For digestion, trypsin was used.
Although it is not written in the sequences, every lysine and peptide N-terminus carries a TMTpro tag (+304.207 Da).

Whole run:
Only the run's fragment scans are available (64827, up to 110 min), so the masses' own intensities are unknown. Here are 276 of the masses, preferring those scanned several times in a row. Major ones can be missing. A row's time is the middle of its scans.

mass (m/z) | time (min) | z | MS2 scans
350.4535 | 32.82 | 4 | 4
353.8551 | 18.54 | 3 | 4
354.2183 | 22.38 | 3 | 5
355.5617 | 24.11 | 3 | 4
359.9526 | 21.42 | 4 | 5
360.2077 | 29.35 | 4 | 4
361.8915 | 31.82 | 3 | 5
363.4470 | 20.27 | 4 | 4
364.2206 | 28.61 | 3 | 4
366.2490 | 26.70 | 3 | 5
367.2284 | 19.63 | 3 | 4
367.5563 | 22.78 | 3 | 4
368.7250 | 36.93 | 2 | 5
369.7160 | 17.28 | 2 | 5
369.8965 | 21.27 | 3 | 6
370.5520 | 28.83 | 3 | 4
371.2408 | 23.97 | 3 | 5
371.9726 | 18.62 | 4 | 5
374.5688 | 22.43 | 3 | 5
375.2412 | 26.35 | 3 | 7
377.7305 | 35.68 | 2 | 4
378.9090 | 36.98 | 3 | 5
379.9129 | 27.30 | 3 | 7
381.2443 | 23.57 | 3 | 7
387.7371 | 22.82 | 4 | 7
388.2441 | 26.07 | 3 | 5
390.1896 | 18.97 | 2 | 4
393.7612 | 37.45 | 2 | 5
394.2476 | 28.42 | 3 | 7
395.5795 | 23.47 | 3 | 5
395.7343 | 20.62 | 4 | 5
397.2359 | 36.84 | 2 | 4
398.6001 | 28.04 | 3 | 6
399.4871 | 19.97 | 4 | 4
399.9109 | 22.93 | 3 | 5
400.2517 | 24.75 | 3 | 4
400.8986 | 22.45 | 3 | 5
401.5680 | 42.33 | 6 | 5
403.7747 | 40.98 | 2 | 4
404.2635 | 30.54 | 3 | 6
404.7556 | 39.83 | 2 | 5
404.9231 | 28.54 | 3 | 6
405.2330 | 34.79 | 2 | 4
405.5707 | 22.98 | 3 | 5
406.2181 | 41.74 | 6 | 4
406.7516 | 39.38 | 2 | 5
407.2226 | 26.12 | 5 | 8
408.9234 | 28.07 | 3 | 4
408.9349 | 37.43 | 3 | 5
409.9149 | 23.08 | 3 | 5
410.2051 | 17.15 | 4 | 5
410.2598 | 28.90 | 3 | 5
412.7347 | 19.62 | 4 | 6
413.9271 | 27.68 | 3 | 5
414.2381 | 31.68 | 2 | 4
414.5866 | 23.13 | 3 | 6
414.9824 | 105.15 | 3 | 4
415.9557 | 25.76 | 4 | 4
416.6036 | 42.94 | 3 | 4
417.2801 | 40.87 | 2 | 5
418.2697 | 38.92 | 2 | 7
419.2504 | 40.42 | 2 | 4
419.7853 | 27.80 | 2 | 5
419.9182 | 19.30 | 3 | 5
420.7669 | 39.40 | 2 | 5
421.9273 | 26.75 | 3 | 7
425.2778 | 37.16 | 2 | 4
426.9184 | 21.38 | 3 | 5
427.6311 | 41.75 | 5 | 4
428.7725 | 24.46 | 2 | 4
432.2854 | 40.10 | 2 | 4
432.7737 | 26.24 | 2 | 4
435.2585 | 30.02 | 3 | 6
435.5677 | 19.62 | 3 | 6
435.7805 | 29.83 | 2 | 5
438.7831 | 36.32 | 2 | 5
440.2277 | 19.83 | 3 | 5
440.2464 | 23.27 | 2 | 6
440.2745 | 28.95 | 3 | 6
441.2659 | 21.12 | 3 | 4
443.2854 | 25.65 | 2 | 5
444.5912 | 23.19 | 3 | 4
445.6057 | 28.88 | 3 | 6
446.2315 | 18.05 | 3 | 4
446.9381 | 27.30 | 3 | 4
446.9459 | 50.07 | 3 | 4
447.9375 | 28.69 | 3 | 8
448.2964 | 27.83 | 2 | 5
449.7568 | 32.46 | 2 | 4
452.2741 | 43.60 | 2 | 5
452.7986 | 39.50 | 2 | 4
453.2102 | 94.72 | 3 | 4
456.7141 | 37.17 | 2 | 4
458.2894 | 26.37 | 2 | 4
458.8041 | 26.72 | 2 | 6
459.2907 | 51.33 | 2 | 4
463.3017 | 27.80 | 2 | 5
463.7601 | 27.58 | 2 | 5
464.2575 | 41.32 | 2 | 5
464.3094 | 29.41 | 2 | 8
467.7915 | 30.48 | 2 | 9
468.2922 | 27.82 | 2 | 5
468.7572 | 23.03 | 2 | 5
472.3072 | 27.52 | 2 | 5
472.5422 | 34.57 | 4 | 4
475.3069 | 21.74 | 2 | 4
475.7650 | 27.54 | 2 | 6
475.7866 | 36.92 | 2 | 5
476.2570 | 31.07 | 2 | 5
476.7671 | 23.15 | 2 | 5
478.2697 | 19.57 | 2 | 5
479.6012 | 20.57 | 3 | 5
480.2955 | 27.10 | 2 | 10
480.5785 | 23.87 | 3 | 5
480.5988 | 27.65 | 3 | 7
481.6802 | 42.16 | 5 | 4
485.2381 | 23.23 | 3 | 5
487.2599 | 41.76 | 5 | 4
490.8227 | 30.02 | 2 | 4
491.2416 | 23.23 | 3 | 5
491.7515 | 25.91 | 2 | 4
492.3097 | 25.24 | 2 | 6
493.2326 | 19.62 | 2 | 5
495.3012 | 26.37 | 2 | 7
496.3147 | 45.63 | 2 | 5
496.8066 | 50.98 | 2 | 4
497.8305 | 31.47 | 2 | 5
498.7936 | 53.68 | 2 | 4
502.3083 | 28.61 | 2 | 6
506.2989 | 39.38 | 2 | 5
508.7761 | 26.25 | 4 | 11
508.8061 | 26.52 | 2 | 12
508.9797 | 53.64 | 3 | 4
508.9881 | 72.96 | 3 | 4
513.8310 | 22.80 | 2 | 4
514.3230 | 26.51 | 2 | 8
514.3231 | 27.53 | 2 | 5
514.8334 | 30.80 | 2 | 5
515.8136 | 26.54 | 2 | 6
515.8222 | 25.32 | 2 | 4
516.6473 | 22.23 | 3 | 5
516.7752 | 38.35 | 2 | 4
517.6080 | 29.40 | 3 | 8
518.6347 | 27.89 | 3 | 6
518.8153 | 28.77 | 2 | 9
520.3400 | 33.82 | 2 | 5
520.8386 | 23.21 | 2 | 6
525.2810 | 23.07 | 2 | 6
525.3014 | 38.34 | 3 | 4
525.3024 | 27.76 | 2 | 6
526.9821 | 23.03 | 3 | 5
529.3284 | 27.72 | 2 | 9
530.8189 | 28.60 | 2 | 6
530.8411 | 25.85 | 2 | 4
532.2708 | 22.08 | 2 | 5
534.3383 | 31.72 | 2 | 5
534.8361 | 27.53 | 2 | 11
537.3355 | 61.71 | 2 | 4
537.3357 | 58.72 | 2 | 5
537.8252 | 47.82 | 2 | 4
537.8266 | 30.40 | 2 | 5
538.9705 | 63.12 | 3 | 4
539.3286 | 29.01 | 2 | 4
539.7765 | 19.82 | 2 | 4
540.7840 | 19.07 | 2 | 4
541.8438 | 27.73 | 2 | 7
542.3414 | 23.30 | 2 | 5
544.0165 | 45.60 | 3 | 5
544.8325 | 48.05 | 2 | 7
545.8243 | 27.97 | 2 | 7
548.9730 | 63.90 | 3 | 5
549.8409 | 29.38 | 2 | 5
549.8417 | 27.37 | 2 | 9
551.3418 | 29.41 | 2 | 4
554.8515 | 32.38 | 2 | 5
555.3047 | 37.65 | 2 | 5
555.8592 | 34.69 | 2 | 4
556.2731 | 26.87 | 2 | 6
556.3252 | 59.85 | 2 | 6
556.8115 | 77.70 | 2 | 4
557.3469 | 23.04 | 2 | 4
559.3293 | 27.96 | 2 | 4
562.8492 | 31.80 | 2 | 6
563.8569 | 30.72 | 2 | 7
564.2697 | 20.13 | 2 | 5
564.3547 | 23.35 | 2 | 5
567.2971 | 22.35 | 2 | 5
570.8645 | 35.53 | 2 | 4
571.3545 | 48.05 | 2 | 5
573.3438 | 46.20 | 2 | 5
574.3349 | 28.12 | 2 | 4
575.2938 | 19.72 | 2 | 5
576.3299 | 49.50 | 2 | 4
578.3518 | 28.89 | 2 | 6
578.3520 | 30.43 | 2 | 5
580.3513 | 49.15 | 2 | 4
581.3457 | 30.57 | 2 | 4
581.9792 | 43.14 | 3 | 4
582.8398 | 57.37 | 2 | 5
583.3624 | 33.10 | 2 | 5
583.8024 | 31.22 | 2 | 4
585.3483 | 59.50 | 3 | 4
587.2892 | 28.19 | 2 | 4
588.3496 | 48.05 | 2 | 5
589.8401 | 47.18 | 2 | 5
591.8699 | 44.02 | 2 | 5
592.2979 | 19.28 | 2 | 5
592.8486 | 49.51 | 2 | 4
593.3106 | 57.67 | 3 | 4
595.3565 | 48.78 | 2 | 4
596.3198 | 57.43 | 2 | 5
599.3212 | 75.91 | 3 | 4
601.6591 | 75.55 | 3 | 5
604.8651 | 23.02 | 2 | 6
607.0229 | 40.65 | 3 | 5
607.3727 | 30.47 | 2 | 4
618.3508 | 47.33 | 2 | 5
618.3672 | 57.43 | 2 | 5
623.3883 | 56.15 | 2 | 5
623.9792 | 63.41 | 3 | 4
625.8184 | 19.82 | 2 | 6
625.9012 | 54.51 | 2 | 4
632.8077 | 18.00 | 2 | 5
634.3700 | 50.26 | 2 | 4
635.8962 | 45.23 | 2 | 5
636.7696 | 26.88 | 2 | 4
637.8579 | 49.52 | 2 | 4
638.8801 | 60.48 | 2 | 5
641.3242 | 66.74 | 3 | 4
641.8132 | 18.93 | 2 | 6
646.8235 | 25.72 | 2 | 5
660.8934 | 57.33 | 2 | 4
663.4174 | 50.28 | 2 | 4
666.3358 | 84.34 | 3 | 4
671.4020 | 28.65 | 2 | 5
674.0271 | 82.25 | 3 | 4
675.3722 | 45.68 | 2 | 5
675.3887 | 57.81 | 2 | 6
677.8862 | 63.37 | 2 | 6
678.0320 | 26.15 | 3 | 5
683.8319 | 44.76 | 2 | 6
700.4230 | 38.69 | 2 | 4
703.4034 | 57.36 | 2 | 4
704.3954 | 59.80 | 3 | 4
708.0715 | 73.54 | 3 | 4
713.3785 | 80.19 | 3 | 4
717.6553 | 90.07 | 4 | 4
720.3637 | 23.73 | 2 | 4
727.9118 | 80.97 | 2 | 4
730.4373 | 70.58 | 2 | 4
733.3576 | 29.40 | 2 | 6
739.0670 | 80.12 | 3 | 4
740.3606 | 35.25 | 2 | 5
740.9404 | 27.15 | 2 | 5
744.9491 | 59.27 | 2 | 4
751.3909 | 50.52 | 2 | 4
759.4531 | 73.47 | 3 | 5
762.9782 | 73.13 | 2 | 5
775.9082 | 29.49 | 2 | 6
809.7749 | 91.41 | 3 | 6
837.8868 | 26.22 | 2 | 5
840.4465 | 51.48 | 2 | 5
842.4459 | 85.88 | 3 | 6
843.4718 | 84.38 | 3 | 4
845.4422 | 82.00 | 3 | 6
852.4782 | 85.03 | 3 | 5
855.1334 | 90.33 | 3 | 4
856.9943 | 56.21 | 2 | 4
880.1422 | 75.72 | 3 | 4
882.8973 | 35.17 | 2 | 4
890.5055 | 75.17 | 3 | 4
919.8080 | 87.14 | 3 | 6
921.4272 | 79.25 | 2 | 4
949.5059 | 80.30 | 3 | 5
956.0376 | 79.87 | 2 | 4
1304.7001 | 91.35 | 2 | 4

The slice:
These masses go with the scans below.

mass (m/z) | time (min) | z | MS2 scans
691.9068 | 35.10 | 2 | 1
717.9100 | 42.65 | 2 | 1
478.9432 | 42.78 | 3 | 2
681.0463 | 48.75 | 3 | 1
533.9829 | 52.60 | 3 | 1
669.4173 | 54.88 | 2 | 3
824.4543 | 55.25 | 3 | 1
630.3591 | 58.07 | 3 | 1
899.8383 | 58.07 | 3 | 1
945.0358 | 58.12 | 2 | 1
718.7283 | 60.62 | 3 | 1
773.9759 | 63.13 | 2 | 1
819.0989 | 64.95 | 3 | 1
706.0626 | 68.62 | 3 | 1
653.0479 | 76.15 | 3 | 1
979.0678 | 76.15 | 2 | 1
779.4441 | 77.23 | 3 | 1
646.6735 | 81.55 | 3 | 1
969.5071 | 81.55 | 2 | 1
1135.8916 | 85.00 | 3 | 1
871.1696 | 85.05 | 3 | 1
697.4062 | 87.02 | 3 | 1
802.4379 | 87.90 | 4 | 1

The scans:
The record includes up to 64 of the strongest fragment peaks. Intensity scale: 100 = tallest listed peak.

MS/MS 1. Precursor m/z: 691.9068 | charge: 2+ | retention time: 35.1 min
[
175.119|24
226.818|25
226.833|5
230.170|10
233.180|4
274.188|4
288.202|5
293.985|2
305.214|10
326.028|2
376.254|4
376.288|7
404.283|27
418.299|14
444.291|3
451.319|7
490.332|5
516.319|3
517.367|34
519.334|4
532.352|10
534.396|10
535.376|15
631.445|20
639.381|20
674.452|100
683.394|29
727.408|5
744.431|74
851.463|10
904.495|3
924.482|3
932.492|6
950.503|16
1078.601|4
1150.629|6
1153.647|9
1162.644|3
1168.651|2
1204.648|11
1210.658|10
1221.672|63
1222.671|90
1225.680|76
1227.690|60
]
Possible sequences:
1. ARPDGMK 75%
Assigned peaks: 451.319 = y1+; 639.381 = y3+; 851.463 = y5+; 376.254 = b1+; 532.352 = b2+; 744.431 = b4+; 932.492 = b6+; 727.408 = b4-NH3+; 904.495 = a6+; 683.394 = parent-NH3++; 305.214 = whole tag

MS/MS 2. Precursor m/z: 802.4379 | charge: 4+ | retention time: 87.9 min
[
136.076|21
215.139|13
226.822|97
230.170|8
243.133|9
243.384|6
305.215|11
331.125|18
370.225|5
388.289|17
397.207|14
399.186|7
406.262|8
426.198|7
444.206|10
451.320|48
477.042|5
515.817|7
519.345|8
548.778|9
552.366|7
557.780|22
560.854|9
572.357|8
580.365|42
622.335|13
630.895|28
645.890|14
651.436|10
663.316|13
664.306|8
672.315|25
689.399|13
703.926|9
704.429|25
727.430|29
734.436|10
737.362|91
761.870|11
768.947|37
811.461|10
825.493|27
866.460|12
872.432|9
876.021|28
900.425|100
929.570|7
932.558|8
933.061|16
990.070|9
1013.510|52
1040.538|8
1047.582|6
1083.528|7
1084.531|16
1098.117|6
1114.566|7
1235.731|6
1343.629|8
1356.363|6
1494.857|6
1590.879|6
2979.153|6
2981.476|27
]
Possible sequences:
1. TTDDYLTNDLTLEFTKFEK 99%
Assigned peaks: 451.320 = y1+; 580.365 = y2+; 727.430 = y3+; 630.895 = y5++; 704.429 = y6++; 768.947 = y7++; 825.493 = y8++; 876.021 = y9++; 932.558 = y10++; 990.070 = y11++; 406.262 = b1+; 622.335 = b3+; 737.362 = b4+; 900.425 = b5+; 1013.510 = b6+; 1114.566 = b7+; 1343.629 = b9+; 872.432 = a5+; 215.139 = internal LT; 243.133 = internal LE; 331.125 = internal TND; 444.206 = internal LTND; 136.076 = Y immonium; 305.215 = whole tag; 933.061 = y10++ iso1

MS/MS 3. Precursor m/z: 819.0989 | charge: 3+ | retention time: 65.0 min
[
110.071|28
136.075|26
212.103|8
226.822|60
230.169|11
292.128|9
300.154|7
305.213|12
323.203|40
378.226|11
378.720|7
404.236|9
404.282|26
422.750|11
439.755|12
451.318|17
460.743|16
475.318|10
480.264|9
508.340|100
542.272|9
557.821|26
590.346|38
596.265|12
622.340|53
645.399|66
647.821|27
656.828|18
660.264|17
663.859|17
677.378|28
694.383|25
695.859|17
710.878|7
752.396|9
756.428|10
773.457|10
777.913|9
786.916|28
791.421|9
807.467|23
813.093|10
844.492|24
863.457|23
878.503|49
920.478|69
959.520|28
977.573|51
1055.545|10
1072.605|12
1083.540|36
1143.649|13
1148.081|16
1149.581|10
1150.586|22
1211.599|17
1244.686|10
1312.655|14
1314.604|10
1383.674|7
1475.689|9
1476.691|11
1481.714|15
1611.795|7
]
Possible sequences:
1. VADSWGYQTALDAQHGK 99%
Assigned peaks: 451.318 = y1+; 508.340 = y2+; 645.399 = y3+; 323.203 = y3++; 773.457 = y4+; 844.492 = y5+; 422.750 = y5++; 959.520 = y6+; 480.264 = y6++; 1072.605 = y7+; 1143.649 = y8+; 1244.686 = y9+; 404.282 = b1+; 475.318 = b2+; 590.346 = b3+; 677.378 = b4+; 863.457 = b5+; 920.478 = b6+; 1083.540 = b7+; 1211.599 = b8+; 1312.655 = b9+; 1383.674 = b10+; 1611.795 = b12+; 756.428 = y4-NH3+; 378.720 = y4-NH3++; 1055.545 = a7+; 813.093 = parent-H2O+++; 292.128 = internal YQ; 300.154 = internal ALD; 110.071 = H immonium; 136.075 = Y immonium; 305.213 = whole tag

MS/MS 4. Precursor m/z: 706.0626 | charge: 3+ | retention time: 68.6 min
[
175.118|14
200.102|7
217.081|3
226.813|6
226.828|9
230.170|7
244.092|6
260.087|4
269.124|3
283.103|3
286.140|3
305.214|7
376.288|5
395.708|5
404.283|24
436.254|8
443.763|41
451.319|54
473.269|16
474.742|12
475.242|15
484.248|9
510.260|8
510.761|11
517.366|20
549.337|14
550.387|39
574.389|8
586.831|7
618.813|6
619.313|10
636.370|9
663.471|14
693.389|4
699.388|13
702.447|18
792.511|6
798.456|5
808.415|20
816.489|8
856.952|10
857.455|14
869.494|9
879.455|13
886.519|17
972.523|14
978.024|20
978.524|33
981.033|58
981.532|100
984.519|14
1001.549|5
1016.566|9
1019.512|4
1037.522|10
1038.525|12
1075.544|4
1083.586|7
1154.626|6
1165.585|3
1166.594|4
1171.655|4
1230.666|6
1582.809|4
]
Possible sequences:
1. VIGQNEAVDAVSNAIRR 99%
Assigned peaks: 175.118 = y1+; 886.519 = y8+; 443.763 = y8++; 1001.549 = y9+; 1171.655 = y11+; 856.952 = y16++; 404.283 = b1+; 517.366 = b2+; 574.389 = b3+; 702.447 = b4+; 816.489 = b5+; 1016.566 = b7+; 1230.666 = b9+; 699.388 = y6-NH3+; 798.456 = y7-NH3+; 869.494 = y8-NH3+; 984.519 = y9-NH3+; 1083.586 = y10-NH3+; 1154.626 = y11-NH3+; 1582.809 = y15-NH3+; 376.288 = a1+; 286.140 = internal AVD; 305.214 = whole tag; 857.455 = y16++ iso1
Another precursor seems to contribute: MLSGDASAQASELVK [z=3] - 451.319 = y1+; 549.337 = b2+; 550.387 = y2+; 636.370 = b3+; 663.471 = y3+; 693.389 = b4+; 792.511 = y4+; 808.415 = b5+; 879.455 = b6+; 1037.522 = b8+; 1165.585 = b9+

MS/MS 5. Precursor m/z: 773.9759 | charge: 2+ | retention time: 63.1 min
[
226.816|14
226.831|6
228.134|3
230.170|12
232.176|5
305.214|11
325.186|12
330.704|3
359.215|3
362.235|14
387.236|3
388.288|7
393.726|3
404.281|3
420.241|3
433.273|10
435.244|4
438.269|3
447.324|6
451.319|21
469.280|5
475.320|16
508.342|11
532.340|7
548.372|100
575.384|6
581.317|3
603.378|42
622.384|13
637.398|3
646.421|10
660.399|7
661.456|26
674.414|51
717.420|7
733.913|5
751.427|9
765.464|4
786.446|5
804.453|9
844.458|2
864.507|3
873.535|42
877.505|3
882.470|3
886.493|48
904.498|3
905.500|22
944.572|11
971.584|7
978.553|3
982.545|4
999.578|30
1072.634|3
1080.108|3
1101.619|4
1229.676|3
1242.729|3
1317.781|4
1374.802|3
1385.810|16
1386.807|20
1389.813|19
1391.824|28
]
Possible sequences:
1. GLQAPDIPK 99%
Assigned peaks: 451.319 = y1+; 548.372 = y2+; 661.456 = y3+; 873.535 = y5+; 944.572 = y6+; 1072.634 = y7+; 362.235 = b1+; 475.320 = b2+; 603.378 = b3+; 674.414 = b4+; 886.493 = b6+; 999.578 = b7+; 982.545 = b7-NH3+; 447.324 = a2+; 575.384 = a3+; 646.421 = a4+; 971.584 = a7+; 765.464 = parent-NH3++; 305.214 = whole tag
Another precursor seems to contribute: QVQGSTPVQLNLENGK [z=3] - 508.342 = y2+; 532.340 = b2+; 622.384 = y3+; 660.399 = b3+; 717.420 = b4+; 751.427 = y4+; 804.453 = b5+; 864.507 = y5+; 905.500 = b6+; 978.553 = y6+; 1101.619 = b8+; 1229.676 = b9+

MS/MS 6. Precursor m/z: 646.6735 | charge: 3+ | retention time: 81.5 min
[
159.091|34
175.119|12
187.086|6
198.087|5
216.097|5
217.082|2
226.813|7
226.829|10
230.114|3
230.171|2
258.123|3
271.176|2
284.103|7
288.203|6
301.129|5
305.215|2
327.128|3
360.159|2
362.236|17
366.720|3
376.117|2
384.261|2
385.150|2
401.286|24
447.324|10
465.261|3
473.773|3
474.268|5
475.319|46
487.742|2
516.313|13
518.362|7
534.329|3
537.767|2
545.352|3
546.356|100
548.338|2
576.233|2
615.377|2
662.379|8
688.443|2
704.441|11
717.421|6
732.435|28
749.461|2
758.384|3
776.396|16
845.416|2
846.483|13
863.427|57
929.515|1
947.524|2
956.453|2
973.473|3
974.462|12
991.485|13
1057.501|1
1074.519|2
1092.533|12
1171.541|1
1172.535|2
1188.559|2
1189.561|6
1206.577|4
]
Possible sequences:
1. GIAWNTQSEMDLLR 99%
Assigned peaks: 175.119 = y1+; 288.203 = y2+; 401.286 = y3+; 516.313 = y4+; 776.396 = y6+; 863.427 = y7+; 991.485 = y8+; 1092.533 = y9+; 1206.577 = y10+; 362.236 = b1+; 475.319 = b2+; 546.356 = b3+; 732.435 = b4+; 846.483 = b5+; 947.524 = b6+; 271.176 = y2-NH3+; 384.261 = y3-NH3+; 758.384 = y6-H2O+; 845.416 = y7-H2O+; 973.473 = y8-H2O+; 974.462 = y8-NH3+; 1074.519 = y9-H2O+; 537.767 = y9-H2O++; 1188.559 = y10-H2O+; 929.515 = b6-H2O+; 447.324 = a2+; 518.362 = a3+; 704.441 = a4+; 198.087 = internal NT-H2O; 216.097 = internal NT; 217.082 = internal SE; 230.114 = internal TQ; 258.123 = internal AW; 301.129 = internal WN; 360.159 = internal MDL; 376.117 = internal EMD; 159.091 = W immonium; 305.215 = whole tag

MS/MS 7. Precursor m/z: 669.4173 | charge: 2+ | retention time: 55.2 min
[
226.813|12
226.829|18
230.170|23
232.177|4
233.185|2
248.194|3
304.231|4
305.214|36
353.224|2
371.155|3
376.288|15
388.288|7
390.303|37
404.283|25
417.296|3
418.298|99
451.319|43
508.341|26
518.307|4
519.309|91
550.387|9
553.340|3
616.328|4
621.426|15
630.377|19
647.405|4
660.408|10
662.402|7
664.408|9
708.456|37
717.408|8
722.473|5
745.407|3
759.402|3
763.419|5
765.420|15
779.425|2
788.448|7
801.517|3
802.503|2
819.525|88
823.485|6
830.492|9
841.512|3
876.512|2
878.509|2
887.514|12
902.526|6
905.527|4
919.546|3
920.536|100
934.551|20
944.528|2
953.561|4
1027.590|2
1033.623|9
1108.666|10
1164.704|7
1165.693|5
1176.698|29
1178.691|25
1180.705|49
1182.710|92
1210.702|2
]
Possible sequences:
1. VDPTLGK 99%
Assigned peaks: 451.319 = y1+; 508.341 = y2+; 621.426 = y3+; 722.473 = y4+; 819.525 = y5+; 934.551 = y6+; 404.283 = b1+; 519.309 = b2+; 717.408 = b4+; 830.492 = b5+; 887.514 = b6+; 353.224 = y4-NH3++; 801.517 = y5-H2O+; 802.503 = y5-NH3+; 376.288 = a1+; 660.408 = parent-H2O++; 305.214 = whole tag

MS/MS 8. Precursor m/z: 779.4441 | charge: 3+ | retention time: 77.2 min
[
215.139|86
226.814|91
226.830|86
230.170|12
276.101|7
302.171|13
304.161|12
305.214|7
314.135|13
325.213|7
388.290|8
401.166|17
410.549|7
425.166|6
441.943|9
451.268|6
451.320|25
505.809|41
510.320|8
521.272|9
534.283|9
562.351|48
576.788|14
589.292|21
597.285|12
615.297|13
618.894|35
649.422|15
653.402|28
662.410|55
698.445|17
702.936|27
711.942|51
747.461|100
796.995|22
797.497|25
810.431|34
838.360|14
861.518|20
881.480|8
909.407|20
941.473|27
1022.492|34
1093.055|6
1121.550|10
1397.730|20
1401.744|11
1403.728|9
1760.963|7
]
Possible sequences:
1. GKTDLISVAVEPTDSPV 99%
Assigned peaks: 215.139 = y2+; 302.171 = y3+; 615.297 = y6+; 505.809 = b4++; 562.351 = b5++; 618.894 = b6++; 662.410 = b7++; 711.942 = b8++; 747.461 = b9++; 796.995 = b10++; 861.518 = b11++; 597.285 = y6-H2O+; 653.402 = b7-H2O++; 702.936 = b8-H2O++; 314.135 = internal PTD; 401.166 = internal PTDS; 305.214 = whole tag; 797.497 = b10++ iso1

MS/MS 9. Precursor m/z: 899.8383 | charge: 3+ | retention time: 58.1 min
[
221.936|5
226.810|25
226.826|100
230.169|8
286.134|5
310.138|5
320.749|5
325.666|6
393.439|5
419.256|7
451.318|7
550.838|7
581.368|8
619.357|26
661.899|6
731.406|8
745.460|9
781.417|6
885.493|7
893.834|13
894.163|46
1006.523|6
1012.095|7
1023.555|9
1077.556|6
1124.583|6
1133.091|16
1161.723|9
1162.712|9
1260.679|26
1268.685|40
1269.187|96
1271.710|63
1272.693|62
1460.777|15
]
Possible sequences:
1. LRELGVQASSDTIGETERK 90%
Assigned peaks: 451.318 = y1+; 419.256 = y4++; 1023.555 = y6+; 619.357 = y8++; 550.838 = b7++; 1460.777 = b11+; 781.417 = b12++; 1006.523 = y6-NH3+; 893.834 = parent-H2O+++; 894.163 = parent-NH3+++

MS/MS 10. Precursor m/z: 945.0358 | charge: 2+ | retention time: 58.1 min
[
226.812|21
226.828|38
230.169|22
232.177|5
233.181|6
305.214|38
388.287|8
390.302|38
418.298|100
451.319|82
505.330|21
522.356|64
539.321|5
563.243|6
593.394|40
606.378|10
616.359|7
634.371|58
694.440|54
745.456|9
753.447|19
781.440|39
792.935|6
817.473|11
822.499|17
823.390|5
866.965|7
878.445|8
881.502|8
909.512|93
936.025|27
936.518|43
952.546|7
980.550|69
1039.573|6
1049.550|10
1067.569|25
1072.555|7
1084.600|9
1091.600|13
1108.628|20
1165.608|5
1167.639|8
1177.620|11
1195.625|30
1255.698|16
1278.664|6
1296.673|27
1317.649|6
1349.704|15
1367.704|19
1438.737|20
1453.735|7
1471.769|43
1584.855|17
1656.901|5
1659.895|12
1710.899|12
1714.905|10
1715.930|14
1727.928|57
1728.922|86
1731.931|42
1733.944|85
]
Possible sequences:
1. ISEFQASQTAAK 99%
Assigned peaks: 451.319 = y1+; 522.356 = y2+; 593.394 = y3+; 694.440 = y4+; 822.499 = y5+; 1108.628 = y8+; 1255.698 = y9+; 1471.769 = y11+; 418.298 = b1+; 505.330 = b2+; 634.371 = b3+; 781.440 = b4+; 1067.569 = b7+; 1195.625 = b8+; 1296.673 = b9+; 1367.704 = b10+; 1438.737 = b11+; 1091.600 = y8-NH3+; 616.359 = b3-H2O+; 1049.550 = b7-H2O+; 1177.620 = b8-H2O+; 1278.664 = b9-H2O+; 1349.704 = b10-H2O+; 390.302 = a1+; 606.378 = a3+; 753.447 = a4+; 1039.573 = a7+; 1167.639 = a8+; 936.025 = parent-H2O++; 936.518 = parent-NH3++; 305.214 = whole tag

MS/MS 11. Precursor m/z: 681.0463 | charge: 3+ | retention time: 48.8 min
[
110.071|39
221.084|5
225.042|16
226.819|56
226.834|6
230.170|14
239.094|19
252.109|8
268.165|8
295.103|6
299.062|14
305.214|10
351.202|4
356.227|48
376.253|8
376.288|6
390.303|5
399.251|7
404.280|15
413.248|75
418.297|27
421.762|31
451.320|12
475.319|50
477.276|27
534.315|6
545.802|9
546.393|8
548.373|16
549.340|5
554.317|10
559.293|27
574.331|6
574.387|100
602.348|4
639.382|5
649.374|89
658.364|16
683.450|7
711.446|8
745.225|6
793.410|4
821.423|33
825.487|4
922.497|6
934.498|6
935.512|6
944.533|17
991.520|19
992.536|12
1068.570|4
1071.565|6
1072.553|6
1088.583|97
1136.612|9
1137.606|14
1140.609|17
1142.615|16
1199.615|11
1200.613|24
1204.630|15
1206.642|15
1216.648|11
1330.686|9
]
Possible sequences:
1. VAVHNQPGLYVGQQAR 99%
Assigned peaks: 559.293 = y5+; 658.364 = y6+; 821.423 = y7+; 934.498 = y8+; 991.520 = y9+; 1088.583 = y10+; 1216.648 = y11+; 1330.686 = y12+; 404.280 = b1+; 475.319 = b2+; 574.387 = b3+; 711.446 = b4+; 356.227 = b4++; 825.487 = b5+; 413.248 = b5++; 477.276 = b6++; 554.317 = b8++; 1071.565 = y10-NH3+; 1199.615 = y11-NH3+; 545.802 = b8-NH3++; 602.348 = b9-NH3++; 376.288 = a1+; 546.393 = a3+; 683.450 = a4+; 252.109 = internal HN; 268.165 = internal PGL; 110.071 = H immonium; 305.214 = whole tag

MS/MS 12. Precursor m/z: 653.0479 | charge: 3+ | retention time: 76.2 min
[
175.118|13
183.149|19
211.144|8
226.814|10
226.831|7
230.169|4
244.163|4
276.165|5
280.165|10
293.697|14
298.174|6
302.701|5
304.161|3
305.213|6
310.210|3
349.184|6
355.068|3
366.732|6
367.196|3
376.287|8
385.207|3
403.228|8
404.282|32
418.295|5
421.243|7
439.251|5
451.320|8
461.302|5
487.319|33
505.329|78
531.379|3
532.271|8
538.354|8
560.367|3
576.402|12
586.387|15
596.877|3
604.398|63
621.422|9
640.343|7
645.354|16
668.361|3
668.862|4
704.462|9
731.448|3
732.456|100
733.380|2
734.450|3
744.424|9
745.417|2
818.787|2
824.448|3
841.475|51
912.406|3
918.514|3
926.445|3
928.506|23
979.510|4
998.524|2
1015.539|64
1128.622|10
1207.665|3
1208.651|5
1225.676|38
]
Possible sequences:
1. VTVQPLSSPVLEVER 99%
Assigned peaks: 175.118 = y1+; 304.161 = y2+; 403.228 = y3+; 532.271 = y4+; 645.354 = y5+; 744.424 = y6+; 841.475 = y7+; 421.243 = y7++; 928.506 = y8+; 1015.539 = y9+; 1128.622 = y10+; 1225.676 = y11+; 404.282 = b1+; 505.329 = b2+; 604.398 = b3+; 732.456 = b4+; 824.448 = y7-NH3+; 1207.665 = y11-H2O+; 1208.651 = y11-NH3+; 668.361 = y12-H2O++; 668.862 = y12-NH3++; 487.319 = b2-H2O+; 586.387 = b3-H2O+; 376.287 = a1+; 576.402 = a3+; 704.462 = a4+; 183.149 = internal PL-CO; 211.144 = internal PL; 280.165 = internal PLS-H2O; 298.174 = internal PLS; 310.210 = internal PVL; 385.207 = internal PLSS; 439.251 = internal PVLE; 305.213 = whole tag

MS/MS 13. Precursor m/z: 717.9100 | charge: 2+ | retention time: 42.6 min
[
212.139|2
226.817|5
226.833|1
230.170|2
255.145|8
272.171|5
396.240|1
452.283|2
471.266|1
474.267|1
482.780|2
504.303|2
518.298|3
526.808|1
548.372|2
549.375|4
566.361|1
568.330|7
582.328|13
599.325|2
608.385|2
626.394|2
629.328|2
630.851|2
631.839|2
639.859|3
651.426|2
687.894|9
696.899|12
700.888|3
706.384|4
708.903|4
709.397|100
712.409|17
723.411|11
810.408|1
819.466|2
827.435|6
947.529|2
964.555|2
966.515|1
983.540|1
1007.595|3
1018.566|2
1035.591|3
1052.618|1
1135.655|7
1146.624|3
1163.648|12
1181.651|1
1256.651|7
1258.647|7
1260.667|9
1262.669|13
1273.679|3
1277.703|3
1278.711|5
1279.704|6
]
Possible sequences:
1. FRDIQAQPR 99%
Assigned peaks: 272.171 = y2+; 471.266 = y4+; 599.325 = y5+; 712.409 = y6+; 827.435 = y7+; 983.540 = y8+; 452.283 = b1+; 608.385 = b2+; 723.411 = b3+; 964.555 = b5+; 482.780 = b5++; 1035.591 = b6+; 518.298 = b6++; 1163.648 = b7+; 582.328 = b7++; 630.851 = b8++; 255.145 = y2-NH3+; 810.408 = y7-NH3+; 966.515 = y8-NH3+; 706.384 = b3-NH3+; 819.466 = b4-NH3+; 947.529 = b5-NH3+; 474.267 = b5-NH3++; 1018.566 = b6-NH3+; 1146.624 = b7-NH3+; 1007.595 = a6+; 1135.655 = a7+; 708.903 = parent-H2O++; 709.397 = parent-NH3++

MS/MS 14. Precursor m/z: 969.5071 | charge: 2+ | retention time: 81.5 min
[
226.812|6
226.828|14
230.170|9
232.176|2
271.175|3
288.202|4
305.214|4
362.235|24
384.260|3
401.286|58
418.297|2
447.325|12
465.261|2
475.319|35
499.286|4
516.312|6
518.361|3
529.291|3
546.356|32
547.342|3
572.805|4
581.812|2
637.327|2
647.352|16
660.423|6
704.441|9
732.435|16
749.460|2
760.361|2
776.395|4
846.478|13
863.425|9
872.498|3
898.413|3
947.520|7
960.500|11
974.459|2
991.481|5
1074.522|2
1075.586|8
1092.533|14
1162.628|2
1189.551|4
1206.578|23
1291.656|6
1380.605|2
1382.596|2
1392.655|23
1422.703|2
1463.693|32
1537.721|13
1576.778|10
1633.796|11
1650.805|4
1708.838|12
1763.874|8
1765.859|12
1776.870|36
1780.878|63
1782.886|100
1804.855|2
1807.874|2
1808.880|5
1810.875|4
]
The same neutral mass as scan 6, at another charge and at about the same time. The peaks in common include scan 6's y2+, y3+, y4+, y6+, y7+, y8+, y9+ and y10+.
Possible sequences:
1. GIAWNTQSEMDLLR 99%
Assigned peaks: 288.202 = y2+; 401.286 = y3+; 516.312 = y4+; 647.352 = y5+; 776.395 = y6+; 863.425 = y7+; 991.481 = y8+; 1092.533 = y9+; 1206.578 = y10+; 1392.655 = y11+; 1463.693 = y12+; 1576.778 = y13+; 362.235 = b1+; 475.319 = b2+; 546.356 = b3+; 732.435 = b4+; 846.478 = b5+; 947.520 = b6+; 1075.586 = b7+; 1291.656 = b9+; 1422.703 = b10+; 1537.721 = b11+; 1650.805 = b12+; 271.175 = y2-NH3+; 384.260 = y3-NH3+; 499.286 = y4-NH3+; 974.459 = y8-NH3+; 1074.522 = y9-H2O+; 1189.551 = y10-NH3+; 447.325 = a2+; 518.361 = a3+; 704.441 = a4+; 960.500 = parent-H2O++; 305.214 = whole tag

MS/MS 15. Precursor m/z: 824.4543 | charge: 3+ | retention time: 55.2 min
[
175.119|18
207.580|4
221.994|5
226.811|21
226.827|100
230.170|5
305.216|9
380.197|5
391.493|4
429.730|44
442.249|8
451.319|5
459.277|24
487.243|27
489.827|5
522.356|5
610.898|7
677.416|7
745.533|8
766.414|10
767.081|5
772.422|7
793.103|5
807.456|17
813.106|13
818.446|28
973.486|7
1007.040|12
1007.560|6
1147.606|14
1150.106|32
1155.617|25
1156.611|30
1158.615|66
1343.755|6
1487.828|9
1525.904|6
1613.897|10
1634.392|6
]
Possible sequences:
1. KQLLEYDDVANDQRR 99%
Assigned peaks: 175.119 = y1+; 459.277 = y3+; 380.197 = y6++; 429.730 = y7++; 973.486 = y8+; 487.243 = y8++; 489.827 = b3++; 610.898 = b5++; 1613.897 = b8+; 807.456 = b8++; 1007.040 = b12++; 442.249 = y3-NH3+; 818.446 = parent-H2O+++; 305.216 = whole tag

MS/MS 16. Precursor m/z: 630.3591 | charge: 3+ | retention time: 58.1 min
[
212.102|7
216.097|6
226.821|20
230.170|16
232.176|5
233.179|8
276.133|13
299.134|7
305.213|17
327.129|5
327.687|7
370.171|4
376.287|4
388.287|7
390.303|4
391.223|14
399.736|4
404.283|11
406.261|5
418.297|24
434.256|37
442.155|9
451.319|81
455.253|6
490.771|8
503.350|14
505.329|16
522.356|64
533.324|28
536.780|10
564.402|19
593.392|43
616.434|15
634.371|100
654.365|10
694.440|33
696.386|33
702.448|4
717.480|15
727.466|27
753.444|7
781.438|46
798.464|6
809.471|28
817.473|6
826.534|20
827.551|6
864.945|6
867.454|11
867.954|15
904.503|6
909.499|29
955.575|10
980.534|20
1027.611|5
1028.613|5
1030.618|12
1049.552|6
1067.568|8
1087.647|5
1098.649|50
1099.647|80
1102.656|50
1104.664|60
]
Same neutral mass as scan 10, in a different charge state and at about the same time. Shared peaks include scan 10's b2+, b3+, b4+, b7+, y1+, y2+, y3+ and y4+.
Possible sequences:
1. ISEFQASQTAAK 99%
Assigned peaks: 451.319 = y1+; 522.356 = y2+; 593.392 = y3+; 694.440 = y4+; 418.297 = b1+; 505.329 = b2+; 634.371 = b3+; 781.438 = b4+; 909.499 = b5+; 980.534 = b6+; 1067.568 = b7+; 1049.552 = b7-H2O+; 390.303 = a1+; 753.444 = a4+; 305.213 = whole tag
Another precursor seems to contribute: LQGVDSVMTPPERR [z=3] - 654.365 = y5+; 702.448 = b4+; 817.473 = b5+; 904.503 = b6+

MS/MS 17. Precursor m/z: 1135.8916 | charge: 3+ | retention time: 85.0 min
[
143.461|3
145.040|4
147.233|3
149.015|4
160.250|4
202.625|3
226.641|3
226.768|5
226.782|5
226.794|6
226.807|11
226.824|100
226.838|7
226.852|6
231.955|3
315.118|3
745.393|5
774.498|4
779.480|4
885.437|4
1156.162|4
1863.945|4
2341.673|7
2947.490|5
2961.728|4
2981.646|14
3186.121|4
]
Possible sequences: unassigned

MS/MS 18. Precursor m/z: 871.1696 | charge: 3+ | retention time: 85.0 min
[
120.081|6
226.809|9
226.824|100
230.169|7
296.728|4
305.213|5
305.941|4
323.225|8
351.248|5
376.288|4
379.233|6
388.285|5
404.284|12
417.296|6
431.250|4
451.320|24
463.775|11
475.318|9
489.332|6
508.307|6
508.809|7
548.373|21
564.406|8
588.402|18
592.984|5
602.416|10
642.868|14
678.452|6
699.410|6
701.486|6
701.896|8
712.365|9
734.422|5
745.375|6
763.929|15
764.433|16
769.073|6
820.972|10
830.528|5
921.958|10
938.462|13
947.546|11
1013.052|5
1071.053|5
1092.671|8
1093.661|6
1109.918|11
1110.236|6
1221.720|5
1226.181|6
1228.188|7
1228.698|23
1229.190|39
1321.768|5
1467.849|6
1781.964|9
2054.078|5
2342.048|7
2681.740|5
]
Possible sequences:
1. VALIENAEFVEGSDKLLR 99%
Assigned peaks: 417.296 = y4++; 1092.671 = y7+; 1221.720 = y8+; 1467.849 = y10+; 734.422 = y10++; 1781.964 = y13+; 404.284 = b1+; 475.318 = b2+; 588.402 = b3+; 701.486 = b4+; 830.528 = b5+; 376.288 = a1+; 120.081 = F immonium; 305.213 = whole tag

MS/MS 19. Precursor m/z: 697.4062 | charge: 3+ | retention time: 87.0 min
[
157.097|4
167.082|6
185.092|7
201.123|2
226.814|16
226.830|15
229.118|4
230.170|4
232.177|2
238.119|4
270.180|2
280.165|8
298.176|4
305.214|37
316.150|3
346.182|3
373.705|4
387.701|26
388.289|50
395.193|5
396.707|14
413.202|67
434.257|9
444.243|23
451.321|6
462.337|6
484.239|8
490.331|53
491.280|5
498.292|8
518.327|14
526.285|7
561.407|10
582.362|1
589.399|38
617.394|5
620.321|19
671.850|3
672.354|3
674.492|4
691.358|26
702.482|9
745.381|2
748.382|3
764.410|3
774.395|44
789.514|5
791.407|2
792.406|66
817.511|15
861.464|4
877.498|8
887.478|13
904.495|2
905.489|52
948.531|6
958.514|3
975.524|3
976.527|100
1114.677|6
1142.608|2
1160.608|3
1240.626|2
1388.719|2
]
Possible sequences: none found

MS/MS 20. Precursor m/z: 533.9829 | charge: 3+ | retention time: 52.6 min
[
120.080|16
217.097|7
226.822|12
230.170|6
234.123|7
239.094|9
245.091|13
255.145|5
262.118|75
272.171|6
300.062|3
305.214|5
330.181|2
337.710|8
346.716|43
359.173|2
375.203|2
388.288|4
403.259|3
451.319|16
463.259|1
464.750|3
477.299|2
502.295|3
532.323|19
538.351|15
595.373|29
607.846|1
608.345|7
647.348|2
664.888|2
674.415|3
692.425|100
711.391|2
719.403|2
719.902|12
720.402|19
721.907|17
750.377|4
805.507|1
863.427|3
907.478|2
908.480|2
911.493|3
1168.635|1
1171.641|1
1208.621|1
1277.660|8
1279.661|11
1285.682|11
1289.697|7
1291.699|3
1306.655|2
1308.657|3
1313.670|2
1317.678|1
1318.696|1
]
Possible sequences:
1. KSEDFIPR 90%
Assigned peaks: 272.171 = y2+; 532.323 = y4+; 647.348 = y5+; 863.427 = y7+; 477.299 = b3++; 608.345 = b5++; 664.888 = b6++; 255.145 = y2-NH3+; 120.080 = F immonium; 305.214 = whole tag

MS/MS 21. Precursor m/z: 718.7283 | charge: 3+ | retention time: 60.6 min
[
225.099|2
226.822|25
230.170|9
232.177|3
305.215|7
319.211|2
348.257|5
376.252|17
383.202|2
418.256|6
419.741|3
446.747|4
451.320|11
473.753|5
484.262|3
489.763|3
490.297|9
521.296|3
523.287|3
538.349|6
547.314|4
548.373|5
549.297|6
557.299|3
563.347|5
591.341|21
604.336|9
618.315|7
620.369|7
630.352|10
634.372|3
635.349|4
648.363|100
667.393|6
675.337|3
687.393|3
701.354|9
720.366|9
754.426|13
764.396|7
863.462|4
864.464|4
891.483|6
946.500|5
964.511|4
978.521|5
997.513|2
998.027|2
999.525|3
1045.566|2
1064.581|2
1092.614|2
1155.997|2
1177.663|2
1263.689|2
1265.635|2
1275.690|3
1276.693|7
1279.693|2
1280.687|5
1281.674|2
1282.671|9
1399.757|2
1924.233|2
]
Possible sequences:
1. AMGAEVTVLSHSESK 99%
Assigned peaks: 451.320 = y1+; 538.349 = y2+; 667.393 = y3+; 754.426 = y4+; 891.483 = y5+; 978.521 = y6+; 489.763 = y6++; 376.252 = b1+; 635.349 = b4+; 764.396 = b5+; 863.462 = b6+; 964.511 = b7+; 1263.689 = b10+; 687.393 = y10-NH3++; 946.500 = b7-H2O+; 1045.566 = b8-H2O+; 348.257 = a1+; 305.215 = whole tag; 864.464 = b6+ iso1

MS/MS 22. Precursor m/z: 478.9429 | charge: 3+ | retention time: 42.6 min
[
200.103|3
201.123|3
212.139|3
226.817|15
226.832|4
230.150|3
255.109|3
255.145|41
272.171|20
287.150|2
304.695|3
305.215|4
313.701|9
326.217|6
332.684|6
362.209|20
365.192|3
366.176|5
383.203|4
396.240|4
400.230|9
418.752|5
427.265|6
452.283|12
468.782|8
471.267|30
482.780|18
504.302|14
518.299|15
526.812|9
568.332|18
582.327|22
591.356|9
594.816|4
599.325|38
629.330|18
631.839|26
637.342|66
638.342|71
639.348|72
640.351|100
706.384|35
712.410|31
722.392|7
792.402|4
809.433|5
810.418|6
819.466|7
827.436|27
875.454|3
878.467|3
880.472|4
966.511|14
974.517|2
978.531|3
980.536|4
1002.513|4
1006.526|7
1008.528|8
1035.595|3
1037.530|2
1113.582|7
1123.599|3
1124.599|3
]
Same neutral mass as scan 13, in a different charge state and at about the same time. The peaks in common include that scan's b6+, b6++, b7++, y2+, y4+, y5+, y6+ and y7+.
Possible sequences:
1. FRDIQAQPR 99%
Assigned peaks: 272.171 = y2+; 400.230 = y3+; 471.267 = y4+; 599.325 = y5+; 712.410 = y6+; 827.436 = y7+; 452.283 = b1+; 304.695 = b2++; 362.209 = b3++; 418.752 = b4++; 482.780 = b5++; 1035.595 = b6+; 518.299 = b6++; 582.327 = b7++; 255.145 = y2-NH3+; 383.203 = y3-NH3+; 809.433 = y7-H2O+; 966.511 = y8-NH3+; 591.356 = b2-NH3+; 706.384 = b3-NH3+; 819.466 = b4-NH3+; 200.103 = internal QA; 305.215 = whole tag

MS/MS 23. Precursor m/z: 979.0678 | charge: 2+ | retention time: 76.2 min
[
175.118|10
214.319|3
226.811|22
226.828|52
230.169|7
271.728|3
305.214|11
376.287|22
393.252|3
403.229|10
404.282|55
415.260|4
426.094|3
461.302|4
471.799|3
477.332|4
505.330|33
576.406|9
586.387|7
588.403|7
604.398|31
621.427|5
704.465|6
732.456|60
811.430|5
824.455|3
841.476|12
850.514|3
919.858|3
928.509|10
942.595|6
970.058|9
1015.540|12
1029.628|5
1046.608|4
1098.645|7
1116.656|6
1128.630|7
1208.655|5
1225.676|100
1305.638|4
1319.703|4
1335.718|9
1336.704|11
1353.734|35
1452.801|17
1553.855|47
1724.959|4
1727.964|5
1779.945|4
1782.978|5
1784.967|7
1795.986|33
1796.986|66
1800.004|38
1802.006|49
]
The same neutral mass as scan 12, in a different charge state and at about the same time. Shared peaks include scan 12's b4+, y1+, y3+, y7+, y8+, y9+, y10+ and y11+.
Possible sequences:
1. VTVQPLSSPVLEVER 99%
Assigned peaks: 175.118 = y1+; 403.229 = y3+; 841.476 = y7+; 928.509 = y8+; 1015.540 = y9+; 1128.630 = y10+; 1225.676 = y11+; 1353.734 = y12+; 1452.801 = y13+; 1553.855 = y14+; 404.282 = b1+; 505.330 = b2+; 604.398 = b3+; 732.456 = b4+; 942.595 = b6+; 1029.628 = b7+; 1116.656 = b8+; 824.455 = y7-NH3+; 1208.655 = y11-NH3+; 1335.718 = y12-H2O+; 1336.704 = y12-NH3+; 586.387 = b3-H2O+; 1098.645 = b8-H2O+; 376.287 = a1+; 477.332 = a2+; 576.406 = a3+; 704.465 = a4+; 970.058 = parent-H2O++; 305.214 = whole tag

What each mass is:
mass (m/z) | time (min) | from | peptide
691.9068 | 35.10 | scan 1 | ARPDGMK (uncertain)
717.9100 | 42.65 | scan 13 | FRDIQAQPR
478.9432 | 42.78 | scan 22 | FRDIQAQPR
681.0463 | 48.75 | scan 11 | VAVHNQPGLYVGQQAR
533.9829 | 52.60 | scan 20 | KSEDFIPR
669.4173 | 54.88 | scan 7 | VDPTLGK
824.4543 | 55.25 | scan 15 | KQLLEYDDVANDQRR
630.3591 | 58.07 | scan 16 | ISEFQASQTAAK
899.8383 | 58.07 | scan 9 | LRELGVQASSDTIGETERK
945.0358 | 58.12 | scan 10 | ISEFQASQTAAK
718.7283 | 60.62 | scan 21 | AMGAEVTVLSHSESK
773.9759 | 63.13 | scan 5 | GLQAPDIPK
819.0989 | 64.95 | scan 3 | VADSWGYQTALDAQHGK
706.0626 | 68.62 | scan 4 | VIGQNEAVDAVSNAIRR
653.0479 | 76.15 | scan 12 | VTVQPLSSPVLEVER
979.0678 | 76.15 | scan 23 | VTVQPLSSPVLEVER
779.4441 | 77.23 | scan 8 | GKTDLISVAVEPTDSPV
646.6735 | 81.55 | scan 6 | GIAWNTQSEMDLLR
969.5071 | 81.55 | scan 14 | GIAWNTQSEMDLLR
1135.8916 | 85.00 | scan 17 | unknown
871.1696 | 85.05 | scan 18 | VALIENAEFVEGSDKLLR
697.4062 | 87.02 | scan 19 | unknown
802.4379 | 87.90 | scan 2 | TTDDYLTNDLTLEFTKFEK